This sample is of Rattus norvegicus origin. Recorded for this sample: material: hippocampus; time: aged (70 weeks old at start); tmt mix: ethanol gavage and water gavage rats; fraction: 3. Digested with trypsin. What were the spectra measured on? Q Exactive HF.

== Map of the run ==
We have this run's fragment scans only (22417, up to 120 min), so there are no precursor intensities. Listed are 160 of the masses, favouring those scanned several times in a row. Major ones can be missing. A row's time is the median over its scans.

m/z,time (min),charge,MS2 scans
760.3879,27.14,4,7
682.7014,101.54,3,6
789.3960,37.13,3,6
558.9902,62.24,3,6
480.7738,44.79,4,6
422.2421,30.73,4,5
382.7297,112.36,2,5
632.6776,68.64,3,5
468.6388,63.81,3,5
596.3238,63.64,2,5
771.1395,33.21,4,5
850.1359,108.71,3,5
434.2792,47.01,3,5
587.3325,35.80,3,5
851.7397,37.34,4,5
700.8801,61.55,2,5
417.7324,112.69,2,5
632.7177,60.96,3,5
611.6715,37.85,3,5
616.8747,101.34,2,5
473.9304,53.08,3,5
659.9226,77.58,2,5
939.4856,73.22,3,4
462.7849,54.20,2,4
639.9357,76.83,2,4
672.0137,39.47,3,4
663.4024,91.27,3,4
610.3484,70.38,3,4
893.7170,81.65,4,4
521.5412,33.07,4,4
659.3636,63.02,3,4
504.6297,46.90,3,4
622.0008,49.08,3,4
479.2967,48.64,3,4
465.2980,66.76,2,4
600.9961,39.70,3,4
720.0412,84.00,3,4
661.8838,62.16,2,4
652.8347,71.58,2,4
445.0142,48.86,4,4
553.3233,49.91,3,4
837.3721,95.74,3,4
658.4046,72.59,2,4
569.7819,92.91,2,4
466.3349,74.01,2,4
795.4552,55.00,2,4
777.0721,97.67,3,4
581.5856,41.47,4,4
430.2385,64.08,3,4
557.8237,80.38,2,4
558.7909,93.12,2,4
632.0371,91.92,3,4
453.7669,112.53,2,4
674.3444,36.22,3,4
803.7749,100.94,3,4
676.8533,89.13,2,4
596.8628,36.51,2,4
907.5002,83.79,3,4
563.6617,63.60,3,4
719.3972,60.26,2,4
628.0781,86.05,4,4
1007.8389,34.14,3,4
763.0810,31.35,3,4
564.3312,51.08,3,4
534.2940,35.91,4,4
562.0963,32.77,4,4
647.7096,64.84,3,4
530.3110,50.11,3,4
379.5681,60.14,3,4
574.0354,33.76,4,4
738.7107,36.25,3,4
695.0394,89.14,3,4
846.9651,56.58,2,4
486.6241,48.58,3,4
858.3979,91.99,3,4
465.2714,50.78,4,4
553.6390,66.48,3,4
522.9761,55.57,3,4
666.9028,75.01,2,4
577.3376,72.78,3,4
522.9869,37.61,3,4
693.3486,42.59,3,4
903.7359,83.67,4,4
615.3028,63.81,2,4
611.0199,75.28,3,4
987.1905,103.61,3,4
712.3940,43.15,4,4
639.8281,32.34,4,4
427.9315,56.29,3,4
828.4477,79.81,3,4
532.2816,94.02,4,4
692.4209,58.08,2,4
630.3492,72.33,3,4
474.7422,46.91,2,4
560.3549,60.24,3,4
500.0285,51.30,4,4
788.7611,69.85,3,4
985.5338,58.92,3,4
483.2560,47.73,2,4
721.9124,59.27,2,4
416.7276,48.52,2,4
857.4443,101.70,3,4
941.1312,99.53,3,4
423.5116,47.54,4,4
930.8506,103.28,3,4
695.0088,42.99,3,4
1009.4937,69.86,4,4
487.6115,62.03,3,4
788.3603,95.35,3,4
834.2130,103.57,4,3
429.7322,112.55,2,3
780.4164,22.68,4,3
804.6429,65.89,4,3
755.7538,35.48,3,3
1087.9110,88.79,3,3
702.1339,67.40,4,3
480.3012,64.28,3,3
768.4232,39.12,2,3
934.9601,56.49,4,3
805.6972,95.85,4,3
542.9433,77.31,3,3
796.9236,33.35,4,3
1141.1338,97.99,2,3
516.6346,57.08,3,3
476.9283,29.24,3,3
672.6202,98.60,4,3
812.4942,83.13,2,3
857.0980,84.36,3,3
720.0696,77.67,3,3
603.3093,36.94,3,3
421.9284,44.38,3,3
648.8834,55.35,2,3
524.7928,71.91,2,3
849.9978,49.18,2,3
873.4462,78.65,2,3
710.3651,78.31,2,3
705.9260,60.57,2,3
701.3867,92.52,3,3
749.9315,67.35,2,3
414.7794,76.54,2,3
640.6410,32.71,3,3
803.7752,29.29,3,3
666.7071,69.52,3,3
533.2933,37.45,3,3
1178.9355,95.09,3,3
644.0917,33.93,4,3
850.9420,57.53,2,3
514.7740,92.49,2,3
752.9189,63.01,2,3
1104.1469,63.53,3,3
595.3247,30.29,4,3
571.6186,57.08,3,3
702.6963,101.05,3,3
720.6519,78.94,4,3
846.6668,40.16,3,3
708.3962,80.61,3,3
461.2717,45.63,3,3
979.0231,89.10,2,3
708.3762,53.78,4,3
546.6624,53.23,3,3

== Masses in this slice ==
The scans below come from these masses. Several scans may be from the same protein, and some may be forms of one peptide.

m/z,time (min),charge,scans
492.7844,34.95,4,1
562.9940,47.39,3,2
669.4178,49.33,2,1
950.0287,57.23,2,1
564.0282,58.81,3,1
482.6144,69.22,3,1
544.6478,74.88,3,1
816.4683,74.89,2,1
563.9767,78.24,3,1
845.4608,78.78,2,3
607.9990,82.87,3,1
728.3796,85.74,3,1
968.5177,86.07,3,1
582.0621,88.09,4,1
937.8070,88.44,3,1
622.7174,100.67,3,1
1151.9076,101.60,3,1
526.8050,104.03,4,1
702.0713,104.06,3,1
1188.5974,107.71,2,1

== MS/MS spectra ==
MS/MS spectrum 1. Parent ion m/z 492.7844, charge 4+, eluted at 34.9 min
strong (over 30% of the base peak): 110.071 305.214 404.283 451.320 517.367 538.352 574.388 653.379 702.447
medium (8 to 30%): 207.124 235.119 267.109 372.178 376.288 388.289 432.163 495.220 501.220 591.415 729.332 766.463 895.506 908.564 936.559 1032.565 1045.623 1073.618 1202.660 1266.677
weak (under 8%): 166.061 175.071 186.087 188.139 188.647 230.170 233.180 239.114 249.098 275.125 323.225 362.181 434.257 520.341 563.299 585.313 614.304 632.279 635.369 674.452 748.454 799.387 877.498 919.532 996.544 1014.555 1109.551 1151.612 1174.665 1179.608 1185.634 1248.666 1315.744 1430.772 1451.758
Possible identities:
  [+304.2071]-VLGQPHHELDSK[+304.2071] (secure, 99%)
Labelled peaks:
451.320: y(1) +K[+304.2071]
538.352: y(2) +S
653.379: y(3) +D
766.463: y(4) +L
895.506: y(5) +E
1032.565: y(6) +H
585.313: y(7)^2+ +H
1266.677: y(8) +P
1451.758: y(10) +GQ
404.283: b(1) +[+304.2071]-V
517.367: b(2) +L
574.388: b(3) +G
702.447: b(4) +Q
936.559: b(6) +PH
1073.618: b(7) +H
1202.660: b(8) +E
1315.744: b(9) +L
1430.772: b(10) +D
520.341: y(2)-H2O
635.369: y(3)-H2O
748.454: y(4)-H2O
877.498: y(5)-H2O
1014.555: y(6)-H2O
1151.612: y(7)-H2O
1248.666: y(8)-H2O
919.532: b(6)-NH3
1185.634: b(8)-NH3
376.288: a(1)
674.452: a(4)
908.564: a(6)
1045.623: a(7)
1174.665: a(8)
186.087: internal-GQ
207.124: internal-PH-CO
235.119: internal-PH
239.114: internal-HE-CO
249.098: internal-HE-H2O
267.109: internal-HE
275.125: internal-HH
372.178: internal-PHH
495.220: internal-HELD
501.220: internal-PHHE
614.304: internal-PHHEL
729.332: internal-PHHELD
110.071: Imm-H
305.214: tag ion

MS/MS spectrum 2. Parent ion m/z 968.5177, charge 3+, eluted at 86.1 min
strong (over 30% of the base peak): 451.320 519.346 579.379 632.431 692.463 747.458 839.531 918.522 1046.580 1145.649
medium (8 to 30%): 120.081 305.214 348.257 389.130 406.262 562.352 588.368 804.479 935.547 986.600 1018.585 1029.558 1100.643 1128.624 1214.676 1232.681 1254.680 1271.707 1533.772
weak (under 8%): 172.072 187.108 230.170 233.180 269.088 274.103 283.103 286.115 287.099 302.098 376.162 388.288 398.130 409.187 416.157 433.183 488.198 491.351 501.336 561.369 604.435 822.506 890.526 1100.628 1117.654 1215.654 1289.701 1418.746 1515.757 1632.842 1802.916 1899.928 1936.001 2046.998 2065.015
Possible identities:
  [+304.2071]-TIIDGNQVSGEDVGNNFFLQK[+304.2071] (secure, 99%)
Labelled peaks:
451.320: y(1) +K[+304.2071]
579.379: y(2) +Q
692.463: y(3) +L
839.531: y(4) +F
986.600: y(5) +F
1100.643: y(6) +N
1214.676: y(7) +N
1271.707: y(8) +G
406.262: b(1) +[+304.2071]-T
519.346: b(2) +I
632.431: b(3) +I
747.458: b(4) +D
804.479: b(5) +G
918.522: b(6) +N
1046.580: b(7) +Q
1145.649: b(8) +V
1232.681: b(9) +S
1289.701: b(10) +G
1418.746: b(11) +E
1533.772: b(12) +D
1632.842: b(13) +V
2065.015: b(17)
561.369: y(2)-H2O
562.352: y(2)-NH3
822.506: y(4)-NH3
1254.680: y(8)-NH3
501.336: b(2)-H2O
1029.558: b(7)-NH3
1128.624: b(8)-NH3
1215.654: b(9)-NH3
1515.757: b(12)-H2O
1899.928: b(16)-H2O
2046.998: b(17)-H2O
491.351: a(2)
604.435: a(3)
890.526: a(6)
1018.585: a(7)
1117.654: a(8)
172.072: internal-GN
187.108: internal-VS
274.103: internal-SGE
286.115: internal-GNN
287.099: internal-DGN
302.098: internal-GED
376.162: internal-NNF
389.130: internal-SGED
409.187: internal-NFF
433.183: internal-GNNF
120.081: Imm-F
305.214: tag ion

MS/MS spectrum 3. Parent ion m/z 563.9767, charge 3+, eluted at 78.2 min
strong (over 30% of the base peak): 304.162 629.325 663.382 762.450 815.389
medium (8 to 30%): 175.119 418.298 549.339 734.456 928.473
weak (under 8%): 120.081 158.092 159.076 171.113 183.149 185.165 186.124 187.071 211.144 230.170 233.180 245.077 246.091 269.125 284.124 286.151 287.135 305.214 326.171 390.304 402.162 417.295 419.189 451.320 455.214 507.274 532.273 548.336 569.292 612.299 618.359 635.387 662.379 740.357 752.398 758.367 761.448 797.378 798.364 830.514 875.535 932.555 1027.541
Possible identities:
  [+304.2071]-IMNVIGEPIDER (secure, 99%)
Labelled peaks:
175.119: y(1) +R
304.162: y(2) +E
419.189: y(3) +D
532.273: y(4) +I
629.325: y(5) +P
758.367: y(6) +E
815.389: y(7) +G
928.473: y(8) +I
1027.541: y(9) +V
418.298: b(1) +[+304.2071]-I
549.339: b(2) +M
663.382: b(3) +N
762.450: b(4) +V
875.535: b(5) +I
932.555: b(6) +G
158.092: y(1)-NH3
286.151: y(2)-H2O
287.135: y(2)-NH3
402.162: y(3)-NH3
612.299: y(5)-NH3
740.357: y(6)-H2O
797.378: y(7)-H2O
798.364: y(7)-NH3
390.304: a(1)
635.387: a(3)
734.456: a(4)
159.076: internal-GE-CO
171.113: internal-IG
183.149: internal-PI-CO
187.071: internal-GE
211.144: internal-PI
245.077: internal-DE
246.091: internal-MN
284.124: internal-GEP
326.171: internal-PID
455.214: internal-EPID
305.214: tag ion

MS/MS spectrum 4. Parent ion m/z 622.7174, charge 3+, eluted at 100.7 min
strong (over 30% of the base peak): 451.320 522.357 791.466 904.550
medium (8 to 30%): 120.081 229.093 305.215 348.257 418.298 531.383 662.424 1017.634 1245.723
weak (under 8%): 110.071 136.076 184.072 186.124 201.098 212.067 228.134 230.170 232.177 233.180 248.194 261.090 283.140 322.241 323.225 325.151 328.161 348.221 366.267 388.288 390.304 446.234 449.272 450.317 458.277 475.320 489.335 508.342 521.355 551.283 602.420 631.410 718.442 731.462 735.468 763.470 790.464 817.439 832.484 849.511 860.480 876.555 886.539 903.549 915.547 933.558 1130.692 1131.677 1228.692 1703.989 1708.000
Possible identities:
  [+304.2071]-LIMELINNVAK[+304.2071] (secure, 99%)
Labelled peaks:
451.320: y(1) +K[+304.2071]
522.357: y(2) +A
735.468: y(4) +NV
849.511: y(5) +N
418.298: b(1) +[+304.2071]-L
531.383: b(2) +I
662.424: b(3) +M
791.466: b(4) +E
904.550: b(5) +L
1017.634: b(6) +I
1131.677: b(7) +N
1245.723: b(8) +N
718.442: y(4)-NH3
832.484: y(5)-NH3
886.539: b(5)-H2O
1228.692: b(8)-NH3
390.304: a(1)
763.470: a(4)
876.555: a(5)
201.098: internal-NN-CO
228.134: internal-IN
229.093: internal-NN
261.090: internal-ME
328.161: internal-NNV
305.215: tag ion

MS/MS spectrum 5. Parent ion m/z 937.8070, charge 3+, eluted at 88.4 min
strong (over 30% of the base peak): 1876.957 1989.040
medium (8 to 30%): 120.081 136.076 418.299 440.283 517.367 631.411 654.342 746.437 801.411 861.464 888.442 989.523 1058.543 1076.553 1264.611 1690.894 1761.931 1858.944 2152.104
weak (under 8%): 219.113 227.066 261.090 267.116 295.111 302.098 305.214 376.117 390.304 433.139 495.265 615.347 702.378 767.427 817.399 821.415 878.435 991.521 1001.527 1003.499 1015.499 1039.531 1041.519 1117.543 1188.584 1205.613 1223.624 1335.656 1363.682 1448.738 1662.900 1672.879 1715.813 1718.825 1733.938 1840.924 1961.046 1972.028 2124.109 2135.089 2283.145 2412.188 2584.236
Possible identities:
  [+304.2071]-VQC[+57.0215]EGLSEQLVFNSVTNC[+57.0215]LGPR (probable, 90%)
Labelled peaks:
817.399: y(7)
1003.499: y(9) +SV
1117.543: y(10) +N
1264.611: y(11) +F
1363.682: y(12) +V
821.415: b(4)
878.435: b(5) +G
991.521: b(6) +L
1335.656: b(9) +SEQ
1448.738: b(10) +L
120.081: Imm-F
305.214: tag ion

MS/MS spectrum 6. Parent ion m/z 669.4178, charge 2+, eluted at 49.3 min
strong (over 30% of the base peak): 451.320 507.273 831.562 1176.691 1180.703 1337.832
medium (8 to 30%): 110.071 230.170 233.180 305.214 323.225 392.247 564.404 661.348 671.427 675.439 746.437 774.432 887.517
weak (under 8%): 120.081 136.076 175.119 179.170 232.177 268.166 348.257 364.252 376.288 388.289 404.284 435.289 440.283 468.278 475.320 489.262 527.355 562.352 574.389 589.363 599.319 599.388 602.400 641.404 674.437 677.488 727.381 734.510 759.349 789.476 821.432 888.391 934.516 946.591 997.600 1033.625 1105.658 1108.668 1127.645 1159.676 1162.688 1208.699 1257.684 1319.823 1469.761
Possible identities:
  [+304.2071]-SDPGIIK[+304.2071] (secure, 99%)
Labelled peaks:
451.320: y(1) +K[+304.2071]
564.404: y(2) +I
677.488: y(3) +I
734.510: y(4) +G
831.562: y(5) +P
946.591: y(6) +D
392.247: b(1) +[+304.2071]-S
507.273: b(2) +D
661.348: b(4) +PG
774.432: b(5) +I
887.517: b(6) +I
489.262: b(2)-H2O
364.252: a(1)
746.437: a(5)
1337.832: parent
268.166: internal-PGI
305.214: tag ion

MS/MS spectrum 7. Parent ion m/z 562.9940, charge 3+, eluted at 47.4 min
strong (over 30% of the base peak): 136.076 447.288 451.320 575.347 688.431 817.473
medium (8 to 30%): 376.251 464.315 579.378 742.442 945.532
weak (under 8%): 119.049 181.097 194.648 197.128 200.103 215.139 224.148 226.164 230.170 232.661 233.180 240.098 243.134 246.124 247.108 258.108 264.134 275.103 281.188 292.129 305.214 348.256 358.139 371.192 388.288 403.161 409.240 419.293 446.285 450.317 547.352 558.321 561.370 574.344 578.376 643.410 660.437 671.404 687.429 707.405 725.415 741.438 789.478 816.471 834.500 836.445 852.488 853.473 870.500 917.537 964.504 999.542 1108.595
Possible identities:
  [+304.2071]-AAQLEQYQK[+304.2071] (secure, 99%)
Labelled peaks:
451.320: y(1) +K[+304.2071]
226.164: y(1)^2+
579.378: y(2) +Q
742.442: y(3) +Y
870.500: y(4) +Q
999.542: y(5) +E
376.251: b(1) +[+304.2071]-A
447.288: b(2) +A
575.347: b(3) +Q
688.431: b(4) +L
817.473: b(5) +E
945.532: b(6) +Q
1108.595: b(7) +Y
561.370: y(2)-H2O
725.415: y(3)-NH3
852.488: y(4)-H2O
853.473: y(4)-NH3
558.321: b(3)-NH3
671.404: b(4)-NH3
348.256: a(1)
419.293: a(2)
547.352: a(3)
660.437: a(4)
789.478: a(5)
917.537: a(6)
200.103: internal-AQ
215.139: internal-LE-CO
240.098: internal-EQ-H2O
243.134: internal-LE
258.108: internal-EQ
264.134: internal-QY-CO
292.129: internal-QY
371.192: internal-QLE
136.076: Imm-Y
305.214: tag ion

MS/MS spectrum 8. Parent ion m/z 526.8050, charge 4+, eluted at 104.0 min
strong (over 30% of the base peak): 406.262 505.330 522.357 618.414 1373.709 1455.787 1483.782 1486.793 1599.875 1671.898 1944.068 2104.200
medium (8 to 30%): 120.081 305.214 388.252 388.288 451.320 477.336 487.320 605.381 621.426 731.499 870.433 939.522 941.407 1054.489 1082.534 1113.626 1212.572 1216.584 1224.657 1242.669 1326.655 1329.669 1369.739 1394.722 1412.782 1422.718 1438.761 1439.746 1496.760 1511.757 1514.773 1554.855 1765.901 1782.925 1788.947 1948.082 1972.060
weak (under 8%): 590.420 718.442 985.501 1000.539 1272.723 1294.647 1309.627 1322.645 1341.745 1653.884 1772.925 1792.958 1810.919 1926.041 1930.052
Possible identities: no confident match

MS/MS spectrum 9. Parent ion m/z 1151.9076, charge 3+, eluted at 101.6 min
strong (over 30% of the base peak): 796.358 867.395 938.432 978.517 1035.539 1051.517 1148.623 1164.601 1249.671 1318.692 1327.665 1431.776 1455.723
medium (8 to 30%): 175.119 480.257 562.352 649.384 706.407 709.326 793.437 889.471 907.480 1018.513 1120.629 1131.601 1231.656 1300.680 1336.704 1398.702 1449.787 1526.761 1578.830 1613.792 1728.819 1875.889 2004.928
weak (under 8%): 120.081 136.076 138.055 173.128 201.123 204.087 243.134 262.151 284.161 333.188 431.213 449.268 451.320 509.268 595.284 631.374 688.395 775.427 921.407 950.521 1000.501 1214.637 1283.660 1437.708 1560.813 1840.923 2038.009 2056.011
Possible identities:
  [+304.2071]-GSLSGSNAGITSIEFDSAGAYLLAASNDFASR (secure, 99%)
Labelled peaks:
175.119: y(1) +R
262.151: y(2) +S
333.188: y(3) +A
480.257: y(4) +F
595.284: y(5) +D
709.326: y(6) +N
796.358: y(7) +S
867.395: y(8) +A
938.432: y(9) +A
1051.517: y(10) +L
1164.601: y(11) +L
1327.665: y(12) +Y
1398.702: y(13) +A
1455.723: y(14) +G
1526.761: y(15) +A
1613.792: y(16) +S
1728.819: y(17) +D
1875.889: y(18) +F
2004.928: y(19) +E
449.268: b(2) +[+304.2071]-GS
562.352: b(3) +L
649.384: b(4) +S
706.407: b(5) +G
793.437: b(6) +S
907.480: b(7) +N
978.517: b(8) +A
1035.539: b(9) +G
1148.623: b(10) +I
1249.671: b(11) +T
1336.704: b(12) +S
1449.787: b(13) +I
1578.830: b(14) +E
1840.923: b(16) +FD
2056.011: b(19) +SAG
921.407: y(9)-NH3
1437.708: y(14)-H2O
631.374: b(4)-H2O
688.395: b(5)-H2O
775.427: b(6)-H2O
889.471: b(7)-H2O
1018.513: b(9)-NH3
1131.601: b(10)-NH3
1231.656: b(11)-H2O
1318.692: b(12)-H2O
1431.776: b(13)-H2O
1560.813: b(14)-H2O
2038.009: b(19)-H2O
950.521: a(8)
1120.629: a(10)
173.128: internal-SL-CO
201.123: internal-SL
243.134: internal-IE
431.213: internal-TSIE
120.081: Imm-F
136.076: Imm-Y

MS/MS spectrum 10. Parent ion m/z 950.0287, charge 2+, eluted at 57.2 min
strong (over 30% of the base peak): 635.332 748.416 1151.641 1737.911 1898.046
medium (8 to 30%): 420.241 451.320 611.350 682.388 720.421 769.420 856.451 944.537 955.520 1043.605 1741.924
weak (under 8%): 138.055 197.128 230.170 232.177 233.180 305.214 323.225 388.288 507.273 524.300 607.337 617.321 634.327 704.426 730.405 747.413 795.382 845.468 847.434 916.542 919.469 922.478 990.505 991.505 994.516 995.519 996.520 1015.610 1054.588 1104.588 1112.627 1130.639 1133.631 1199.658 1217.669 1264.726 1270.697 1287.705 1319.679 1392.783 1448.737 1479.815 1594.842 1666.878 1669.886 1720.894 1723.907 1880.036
Possible identities:
  [+304.2071]-DSQLQEMAQLK[+304.2071] (secure, 99%)
Labelled peaks:
451.320: y(1) +K[+304.2071]
1151.641: y(7)
1264.726: y(8) +L
1392.783: y(9) +Q
1479.815: y(10) +S
420.241: b(1) +[+304.2071]-D
507.273: b(2) +S
635.332: b(3) +Q
748.416: b(4) +L
1448.737: b(10)
1133.631: y(7)-H2O
617.321: b(3)-H2O
730.405: b(4)-H2O
607.337: a(3)
720.421: a(4)
305.214: tag ion

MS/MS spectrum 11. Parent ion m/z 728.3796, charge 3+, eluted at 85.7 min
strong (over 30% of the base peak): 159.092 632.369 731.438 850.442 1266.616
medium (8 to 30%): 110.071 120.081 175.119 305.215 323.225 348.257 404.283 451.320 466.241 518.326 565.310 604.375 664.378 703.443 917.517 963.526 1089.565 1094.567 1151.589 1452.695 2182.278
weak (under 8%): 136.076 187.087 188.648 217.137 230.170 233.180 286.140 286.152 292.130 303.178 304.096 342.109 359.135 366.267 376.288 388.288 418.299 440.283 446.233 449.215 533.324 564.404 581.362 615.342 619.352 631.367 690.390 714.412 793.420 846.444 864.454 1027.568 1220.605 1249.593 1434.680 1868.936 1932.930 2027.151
Possible identities:
  [+304.2071]-VNNVWN[+0.9840]GMIGEVVYQR (secure, 99%)
Labelled peaks:
175.119: y(1) +R
303.178: y(2) +Q
466.241: y(3) +Y
565.310: y(4) +V
664.378: y(5) +V
793.420: y(6) +E
850.442: y(7) +G
963.526: y(8) +I
1094.567: y(9) +M
1151.589: y(10) +G
1266.616: y(11) +N[+0.9840]
1452.695: y(12) +W
404.283: b(1) +[+304.2071]-V
518.326: b(2) +N
632.369: b(3) +N
731.438: b(4) +V
917.517: b(5) +W
1089.565: b(7) +N[+0.9840]G
1220.605: b(8) +M
286.152: y(2)-NH3
449.215: y(3)-NH3
1249.593: y(11)-NH3
1434.680: y(12)-H2O
615.342: b(3)-NH3
714.412: b(4)-NH3
376.288: a(1)
604.375: a(3)
703.443: a(4)
286.140: internal-GEV
292.130: internal-YQ
304.096: internal-N[+0.9840]GM
359.135: internal-WN[+0.9840]G
136.076: Imm-Y
159.092: Imm-W
305.215: tag ion

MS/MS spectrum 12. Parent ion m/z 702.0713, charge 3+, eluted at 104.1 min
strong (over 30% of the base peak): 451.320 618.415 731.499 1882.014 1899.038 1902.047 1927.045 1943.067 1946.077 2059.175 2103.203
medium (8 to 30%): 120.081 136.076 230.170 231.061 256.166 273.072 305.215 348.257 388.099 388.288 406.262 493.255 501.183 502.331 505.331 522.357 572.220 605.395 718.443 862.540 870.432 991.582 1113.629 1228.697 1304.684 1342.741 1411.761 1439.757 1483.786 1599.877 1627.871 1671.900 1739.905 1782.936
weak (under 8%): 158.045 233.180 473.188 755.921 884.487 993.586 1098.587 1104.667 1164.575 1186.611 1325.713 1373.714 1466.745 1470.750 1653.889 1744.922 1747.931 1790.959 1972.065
Possible identities: none found

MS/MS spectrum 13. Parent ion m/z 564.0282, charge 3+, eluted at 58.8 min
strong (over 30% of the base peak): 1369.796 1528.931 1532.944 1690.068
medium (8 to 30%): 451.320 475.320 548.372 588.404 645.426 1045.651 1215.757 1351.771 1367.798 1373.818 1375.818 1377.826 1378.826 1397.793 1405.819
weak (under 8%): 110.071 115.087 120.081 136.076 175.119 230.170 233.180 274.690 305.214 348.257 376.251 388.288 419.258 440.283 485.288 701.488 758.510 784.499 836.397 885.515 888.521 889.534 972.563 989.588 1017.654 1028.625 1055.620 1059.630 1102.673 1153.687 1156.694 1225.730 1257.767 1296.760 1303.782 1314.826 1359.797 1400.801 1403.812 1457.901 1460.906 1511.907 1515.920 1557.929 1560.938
Possible identities:
  [+304.2071]-AVLIGMRPPK[+304.2071] (secure, 99%)
Labelled peaks:
451.320: y(1) +K[+304.2071]
548.372: y(2) +P
274.690: y(2)^2+
645.426: y(3) +P
989.588: y(6) +GMR
1102.673: y(7) +I
1215.757: y(8) +L
1314.826: y(9) +V
376.251: b(1) +[+304.2071]-A
475.320: b(2) +V
588.404: b(3) +L
701.488: b(4) +I
758.510: b(5) +G
1045.651: b(7) +MR
784.499: y(4)-NH3
972.563: y(6)-NH3
1028.625: b(7)-NH3
348.257: a(1)
1017.654: a(7)
1690.068: parent
305.214: tag ion

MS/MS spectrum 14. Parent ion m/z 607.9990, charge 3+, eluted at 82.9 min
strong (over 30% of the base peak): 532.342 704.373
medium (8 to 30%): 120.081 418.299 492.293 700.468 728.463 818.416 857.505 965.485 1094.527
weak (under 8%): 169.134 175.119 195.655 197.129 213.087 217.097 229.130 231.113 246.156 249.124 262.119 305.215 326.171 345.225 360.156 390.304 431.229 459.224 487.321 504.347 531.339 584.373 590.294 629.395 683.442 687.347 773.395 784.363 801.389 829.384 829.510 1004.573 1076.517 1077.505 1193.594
Possible identities:
  [+304.2071]-INPVEFNPDFVAR (secure, 99%)
Labelled peaks:
175.119: y(1) +R
246.156: y(2) +A
345.225: y(3) +V
492.293: y(4) +F
704.373: y(6) +PD
818.416: y(7) +N
965.485: y(8) +F
1094.527: y(9) +E
1193.594: y(10) +V
418.299: b(1) +[+304.2071]-I
532.342: b(2) +N
629.395: b(3) +P
728.463: b(4) +V
857.505: b(5) +E
1004.573: b(6) +F
229.130: y(2)-NH3
590.294: y(5)-NH3
687.347: y(6)-NH3
801.389: y(7)-NH3
1076.517: y(9)-H2O
1077.505: y(9)-NH3
390.304: a(1)
504.347: a(2)
700.468: a(4)
829.510: a(5)
169.134: internal-PV-CO
197.129: internal-PV
213.087: internal-PD
262.119: internal-FN
326.171: internal-PVE
360.156: internal-PDF
459.224: internal-PDFV
120.081: Imm-F
305.215: tag ion

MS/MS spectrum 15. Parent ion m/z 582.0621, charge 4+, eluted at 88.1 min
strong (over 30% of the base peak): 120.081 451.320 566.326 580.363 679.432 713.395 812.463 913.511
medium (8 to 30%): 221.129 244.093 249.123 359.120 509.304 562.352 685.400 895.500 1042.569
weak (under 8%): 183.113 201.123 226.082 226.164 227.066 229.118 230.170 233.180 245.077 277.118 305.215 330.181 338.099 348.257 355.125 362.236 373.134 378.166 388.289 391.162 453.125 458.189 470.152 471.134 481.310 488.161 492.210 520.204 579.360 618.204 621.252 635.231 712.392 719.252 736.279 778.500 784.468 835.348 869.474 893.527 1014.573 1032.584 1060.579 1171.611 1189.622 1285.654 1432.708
Possible identities:
  [+304.2071]-GFGFVTFENEDVVEK[+304.2071] (secure, 99%)
Labelled peaks:
451.320: y(1) +K[+304.2071]
226.164: y(1)^2+
580.363: y(2) +E
679.432: y(3) +V
778.500: y(4) +V
893.527: y(5) +D
362.236: b(1) +[+304.2071]-G
509.304: b(2) +F
566.326: b(3) +G
713.395: b(4) +F
812.463: b(5) +V
913.511: b(6) +T
1060.579: b(7) +F
1189.622: b(8) +E
1432.708: b(10) +NE
562.352: y(2)-H2O
895.500: b(6)-H2O
1042.569: b(7)-H2O
1171.611: b(8)-H2O
1285.654: b(9)-H2O
481.310: a(2)
685.400: a(4)
784.468: a(5)
1032.584: a(7)
183.113: internal-VT-H2O
201.123: internal-VT
221.129: internal-TF-CO
226.082: internal-EN-H2O
227.066: internal-ED-H2O
229.118: internal-VE
244.093: internal-EN
245.077: internal-ED
249.123: internal-TF
277.118: internal-FE
355.125: internal-ENE-H2O
359.120: internal-NED
373.134: internal-ENE
378.166: internal-TFE
391.162: internal-FEN
458.189: internal-NEDV
488.161: internal-ENED
492.210: internal-TFEN
520.204: internal-FENE
120.081: Imm-F
305.215: tag ion

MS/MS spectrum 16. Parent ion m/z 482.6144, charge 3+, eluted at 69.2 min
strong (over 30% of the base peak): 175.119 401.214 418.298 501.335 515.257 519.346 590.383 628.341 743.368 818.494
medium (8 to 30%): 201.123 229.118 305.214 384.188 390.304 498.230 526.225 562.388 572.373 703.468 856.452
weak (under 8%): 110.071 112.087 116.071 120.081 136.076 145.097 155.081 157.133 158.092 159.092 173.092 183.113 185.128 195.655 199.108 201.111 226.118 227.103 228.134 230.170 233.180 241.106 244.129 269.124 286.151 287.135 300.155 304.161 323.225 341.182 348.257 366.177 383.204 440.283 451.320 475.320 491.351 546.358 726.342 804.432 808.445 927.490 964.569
Possible identities:
  [+304.2071]-ITALDLNPER (secure, 99%)
Labelled peaks:
175.119: y(1) +R
304.161: y(2) +E
401.214: y(3) +P
201.111: y(3)^2+
515.257: y(4) +N
628.341: y(5) +L
743.368: y(6) +D
856.452: y(7) +L
927.490: y(8) +A
418.298: b(1) +[+304.2071]-I
519.346: b(2) +T
590.383: b(3) +A
703.468: b(4) +L
818.494: b(5) +D
158.092: y(1)-NH3
286.151: y(2)-H2O
287.135: y(2)-NH3
383.204: y(3)-H2O
384.188: y(3)-NH3
498.230: y(4)-NH3
726.342: y(6)-NH3
501.335: b(2)-H2O
572.373: b(3)-H2O
390.304: a(1)
491.351: a(2)
562.388: a(3)
145.097: internal-TA-CO
155.081: internal-TA-H2O
157.133: internal-AL-CO
173.092: internal-TA
185.128: internal-AL
199.108: internal-PE-CO
201.123: internal-LD-CO
227.103: internal-PE
228.134: internal-LN
229.118: internal-LD
300.155: internal-ALD
112.087: Imm-R-NH3
305.214: tag ion

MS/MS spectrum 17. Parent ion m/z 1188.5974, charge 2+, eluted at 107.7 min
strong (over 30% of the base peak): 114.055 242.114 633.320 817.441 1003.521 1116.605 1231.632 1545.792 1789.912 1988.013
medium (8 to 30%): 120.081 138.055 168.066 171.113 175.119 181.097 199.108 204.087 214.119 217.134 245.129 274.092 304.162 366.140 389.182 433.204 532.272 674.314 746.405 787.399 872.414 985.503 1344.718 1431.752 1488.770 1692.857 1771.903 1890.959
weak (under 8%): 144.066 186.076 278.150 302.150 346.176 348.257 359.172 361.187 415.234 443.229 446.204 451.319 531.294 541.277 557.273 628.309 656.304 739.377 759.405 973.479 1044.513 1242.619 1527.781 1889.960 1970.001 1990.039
Possible identities:
  [+42.0106]-AQFPTPFGGSLDIWAITVEER (secure, 99%)
Labelled peaks:
175.119: y(1) +R
304.162: y(2) +E
433.204: y(3) +E
532.272: y(4) +V
633.320: y(5) +T
746.405: y(6) +I
817.441: y(7) +A
1003.521: y(8) +W
1116.605: y(9) +I
1231.632: y(10) +D
1344.718: y(11) +L
1431.752: y(12) +S
1488.770: y(13) +G
1545.792: y(14) +G
1692.857: y(15) +F
1789.912: y(16) +P
1890.959: y(17) +T
1988.013: y(18) +P
114.055: b(1) +[+42.0106]-A
242.114: b(2) +Q
389.182: b(3) +F
985.503: y(8)-H2O
1527.781: y(14)-H2O
1771.903: y(16)-H2O
1970.001: y(18)-H2O
214.119: a(2)
361.187: a(3)
171.113: internal-PT-CO
181.097: internal-PT-H2O
199.108: internal-PT
217.134: internal-FP-CO
245.129: internal-FP
302.150: internal-PFG
346.176: internal-FPT
359.172: internal-PFGG
443.229: internal-FPTP
446.204: internal-PFGGS
557.273: internal-PTPFGG
120.081: Imm-F

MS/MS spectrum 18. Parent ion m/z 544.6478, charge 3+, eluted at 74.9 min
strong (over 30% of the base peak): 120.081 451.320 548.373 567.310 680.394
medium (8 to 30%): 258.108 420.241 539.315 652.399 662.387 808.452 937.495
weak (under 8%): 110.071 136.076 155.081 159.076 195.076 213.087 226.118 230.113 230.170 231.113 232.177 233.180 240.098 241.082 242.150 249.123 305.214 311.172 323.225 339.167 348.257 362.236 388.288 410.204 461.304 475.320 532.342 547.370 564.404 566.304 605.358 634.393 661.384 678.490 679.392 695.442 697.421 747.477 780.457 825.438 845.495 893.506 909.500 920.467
Possible identities:
  [+304.2071]-DFIQEFPK[+304.2071] (secure, 99%)
Labelled peaks:
451.320: y(1) +K[+304.2071]
548.373: y(2) +P
695.442: y(3) +F
420.241: b(1) +[+304.2071]-D
567.310: b(2) +F
680.394: b(3) +I
808.452: b(4) +Q
937.495: b(5) +E
662.387: b(3)-H2O
920.467: b(5)-NH3
539.315: a(2)
652.399: a(3)
780.457: a(4)
909.500: a(5)
230.113: internal-QE-CO
240.098: internal-QE-H2O
242.150: internal-IQ
258.108: internal-QE
120.081: Imm-F
305.214: tag ion

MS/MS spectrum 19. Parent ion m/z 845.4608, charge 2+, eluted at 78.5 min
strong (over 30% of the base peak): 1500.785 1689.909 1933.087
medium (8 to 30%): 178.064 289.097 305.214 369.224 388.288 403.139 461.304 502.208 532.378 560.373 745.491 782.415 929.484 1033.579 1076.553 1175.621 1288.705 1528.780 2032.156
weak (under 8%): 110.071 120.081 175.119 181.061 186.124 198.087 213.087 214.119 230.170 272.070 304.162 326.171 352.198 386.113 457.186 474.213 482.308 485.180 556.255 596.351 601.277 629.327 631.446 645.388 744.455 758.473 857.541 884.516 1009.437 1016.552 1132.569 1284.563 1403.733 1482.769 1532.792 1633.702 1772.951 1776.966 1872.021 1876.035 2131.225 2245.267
The same neutral mass as scan 3, at another charge and at about the same time. The peaks in common include that scan's y(1), y(2) and y(5).
Possible identities:
  [+304.2071]-IMNVIGEPIDER (probable, 90%)
Labelled peaks:
175.119: y(1) +R
304.162: y(2) +E
629.327: y(5) +PID
1689.909: parent
305.214: tag ion

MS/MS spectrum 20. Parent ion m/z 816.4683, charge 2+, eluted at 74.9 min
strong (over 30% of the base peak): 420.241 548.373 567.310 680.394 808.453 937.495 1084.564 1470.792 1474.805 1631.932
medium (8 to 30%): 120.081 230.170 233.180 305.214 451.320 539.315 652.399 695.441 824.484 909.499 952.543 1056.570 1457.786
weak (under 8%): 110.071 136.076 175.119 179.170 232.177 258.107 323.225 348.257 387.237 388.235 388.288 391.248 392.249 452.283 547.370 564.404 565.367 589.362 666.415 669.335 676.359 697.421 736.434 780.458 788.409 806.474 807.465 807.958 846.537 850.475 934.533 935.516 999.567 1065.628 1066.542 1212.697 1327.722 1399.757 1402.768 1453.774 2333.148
Same neutral mass as scan 18, in a different charge state and at about the same time. Shared peaks include that scan's b(1), b(2), b(3), b(4), b(5), y(1), y(2) and y(3).
Possible identities:
  [+304.2071]-DFIQEFPK[+304.2071] (secure, 99%)
Labelled peaks:
451.320: y(1) +K[+304.2071]
548.373: y(2) +P
695.441: y(3) +F
824.484: y(4) +E
952.543: y(5) +Q
1065.628: y(6) +I
1212.697: y(7) +F
420.241: b(1) +[+304.2071]-D
567.310: b(2) +F
680.394: b(3) +I
808.453: b(4) +Q
937.495: b(5) +E
1084.564: b(6) +F
806.474: y(4)-H2O
934.533: y(5)-H2O
935.516: y(5)-NH3
392.249: a(1)
539.315: a(2)
652.399: a(3)
780.458: a(4)
909.499: a(5)
1056.570: a(6)
807.465: parent-H2O^2+
807.958: parent-NH3^2+
1631.932: parent
258.107: internal-QE
120.081: Imm-F
305.214: tag ion

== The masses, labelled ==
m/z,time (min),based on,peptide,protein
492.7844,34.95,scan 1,[+304.2071]-VLGQPHHELDSK[+304.2071],Msi2
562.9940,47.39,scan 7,[+304.2071]-AAQLEQYQK[+304.2071],Napa (or a close relative)
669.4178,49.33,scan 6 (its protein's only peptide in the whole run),[+304.2071]-SDPGIIK[+304.2071],Zdhhc17 (rests on one peptide)
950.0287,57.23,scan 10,[+304.2071]-DSQLQEMAQLK[+304.2071],Atg16l1
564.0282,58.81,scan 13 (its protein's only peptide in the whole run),[+304.2071]-AVLIGMRPPK[+304.2071],Larp6 (rests on one peptide)
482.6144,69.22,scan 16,[+304.2071]-ITALDLNPER,Atg16l1
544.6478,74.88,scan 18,[+304.2071]-DFIQEFPK[+304.2071],Nubp2
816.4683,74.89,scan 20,[+304.2071]-DFIQEFPK[+304.2071],Nubp2
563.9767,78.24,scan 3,[+304.2071]-IMNVIGEPIDER,Atp5f1b
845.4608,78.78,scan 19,[+304.2071]-IMNVIGEPIDER,Atp5f1b
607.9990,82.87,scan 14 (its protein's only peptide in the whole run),[+304.2071]-INPVEFNPDFVAR,Trmt112 (rests on one peptide)
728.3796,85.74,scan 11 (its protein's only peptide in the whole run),[+304.2071]-VNNVWN[+0.9840]GMIGEVVYQR,Grin2a (rests on one peptide)
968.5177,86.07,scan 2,[+304.2071]-TIIDGNQVSGEDVGNNFFLQK[+304.2071],Nae1
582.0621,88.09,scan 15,[+304.2071]-GFGFVTFENEDVVEK[+304.2071],Msi2
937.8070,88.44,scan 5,[+304.2071]-VQC[+57.0215]EGLSEQLVFNSVTNC[+57.0215]LGPR,Itsn1
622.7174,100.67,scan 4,[+304.2071]-LIMELINNVAK[+304.2071],Atp5f1b
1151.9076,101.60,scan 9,[+304.2071]-GSLSGSNAGITSIEFDSAGAYLLAASNDFASR,Atg16l1
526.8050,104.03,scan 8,unlabelled,-
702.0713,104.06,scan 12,unlabelled,-
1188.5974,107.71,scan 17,[+42.0106]-AQFPTPFGGSLDIWAITVEER,Itsn1

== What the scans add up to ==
- Scans 1 and 15: 2 peptides of Musashi RNA-binding protein 2 (Msi2, A0A8I6GG20). These scans cover residues 78-89 and 152-166 of its 354 residues.
- Scans 3, 4 and 19: 2 peptides of ATP synthase F(1) complex catalytic subunit beta, mitochondrial (Atp5f1b, P10719). These scans cover residues 144-155 and 215-225 of its 529 residues.
- Scans 5 and 17: 2 peptides of Intersectin-1 (Itsn1, Q9WVE9). These scans cover residues 2-22 and 1432-1453 of its 1713 residues.
- Scans 9, 10 and 16: 3 peptides of Autophagy-related protein 16-1 (Atg16l1, A0A0G2K9U6). These scans cover residues 79-89, 376-407 and 507-516 of its 623 residues.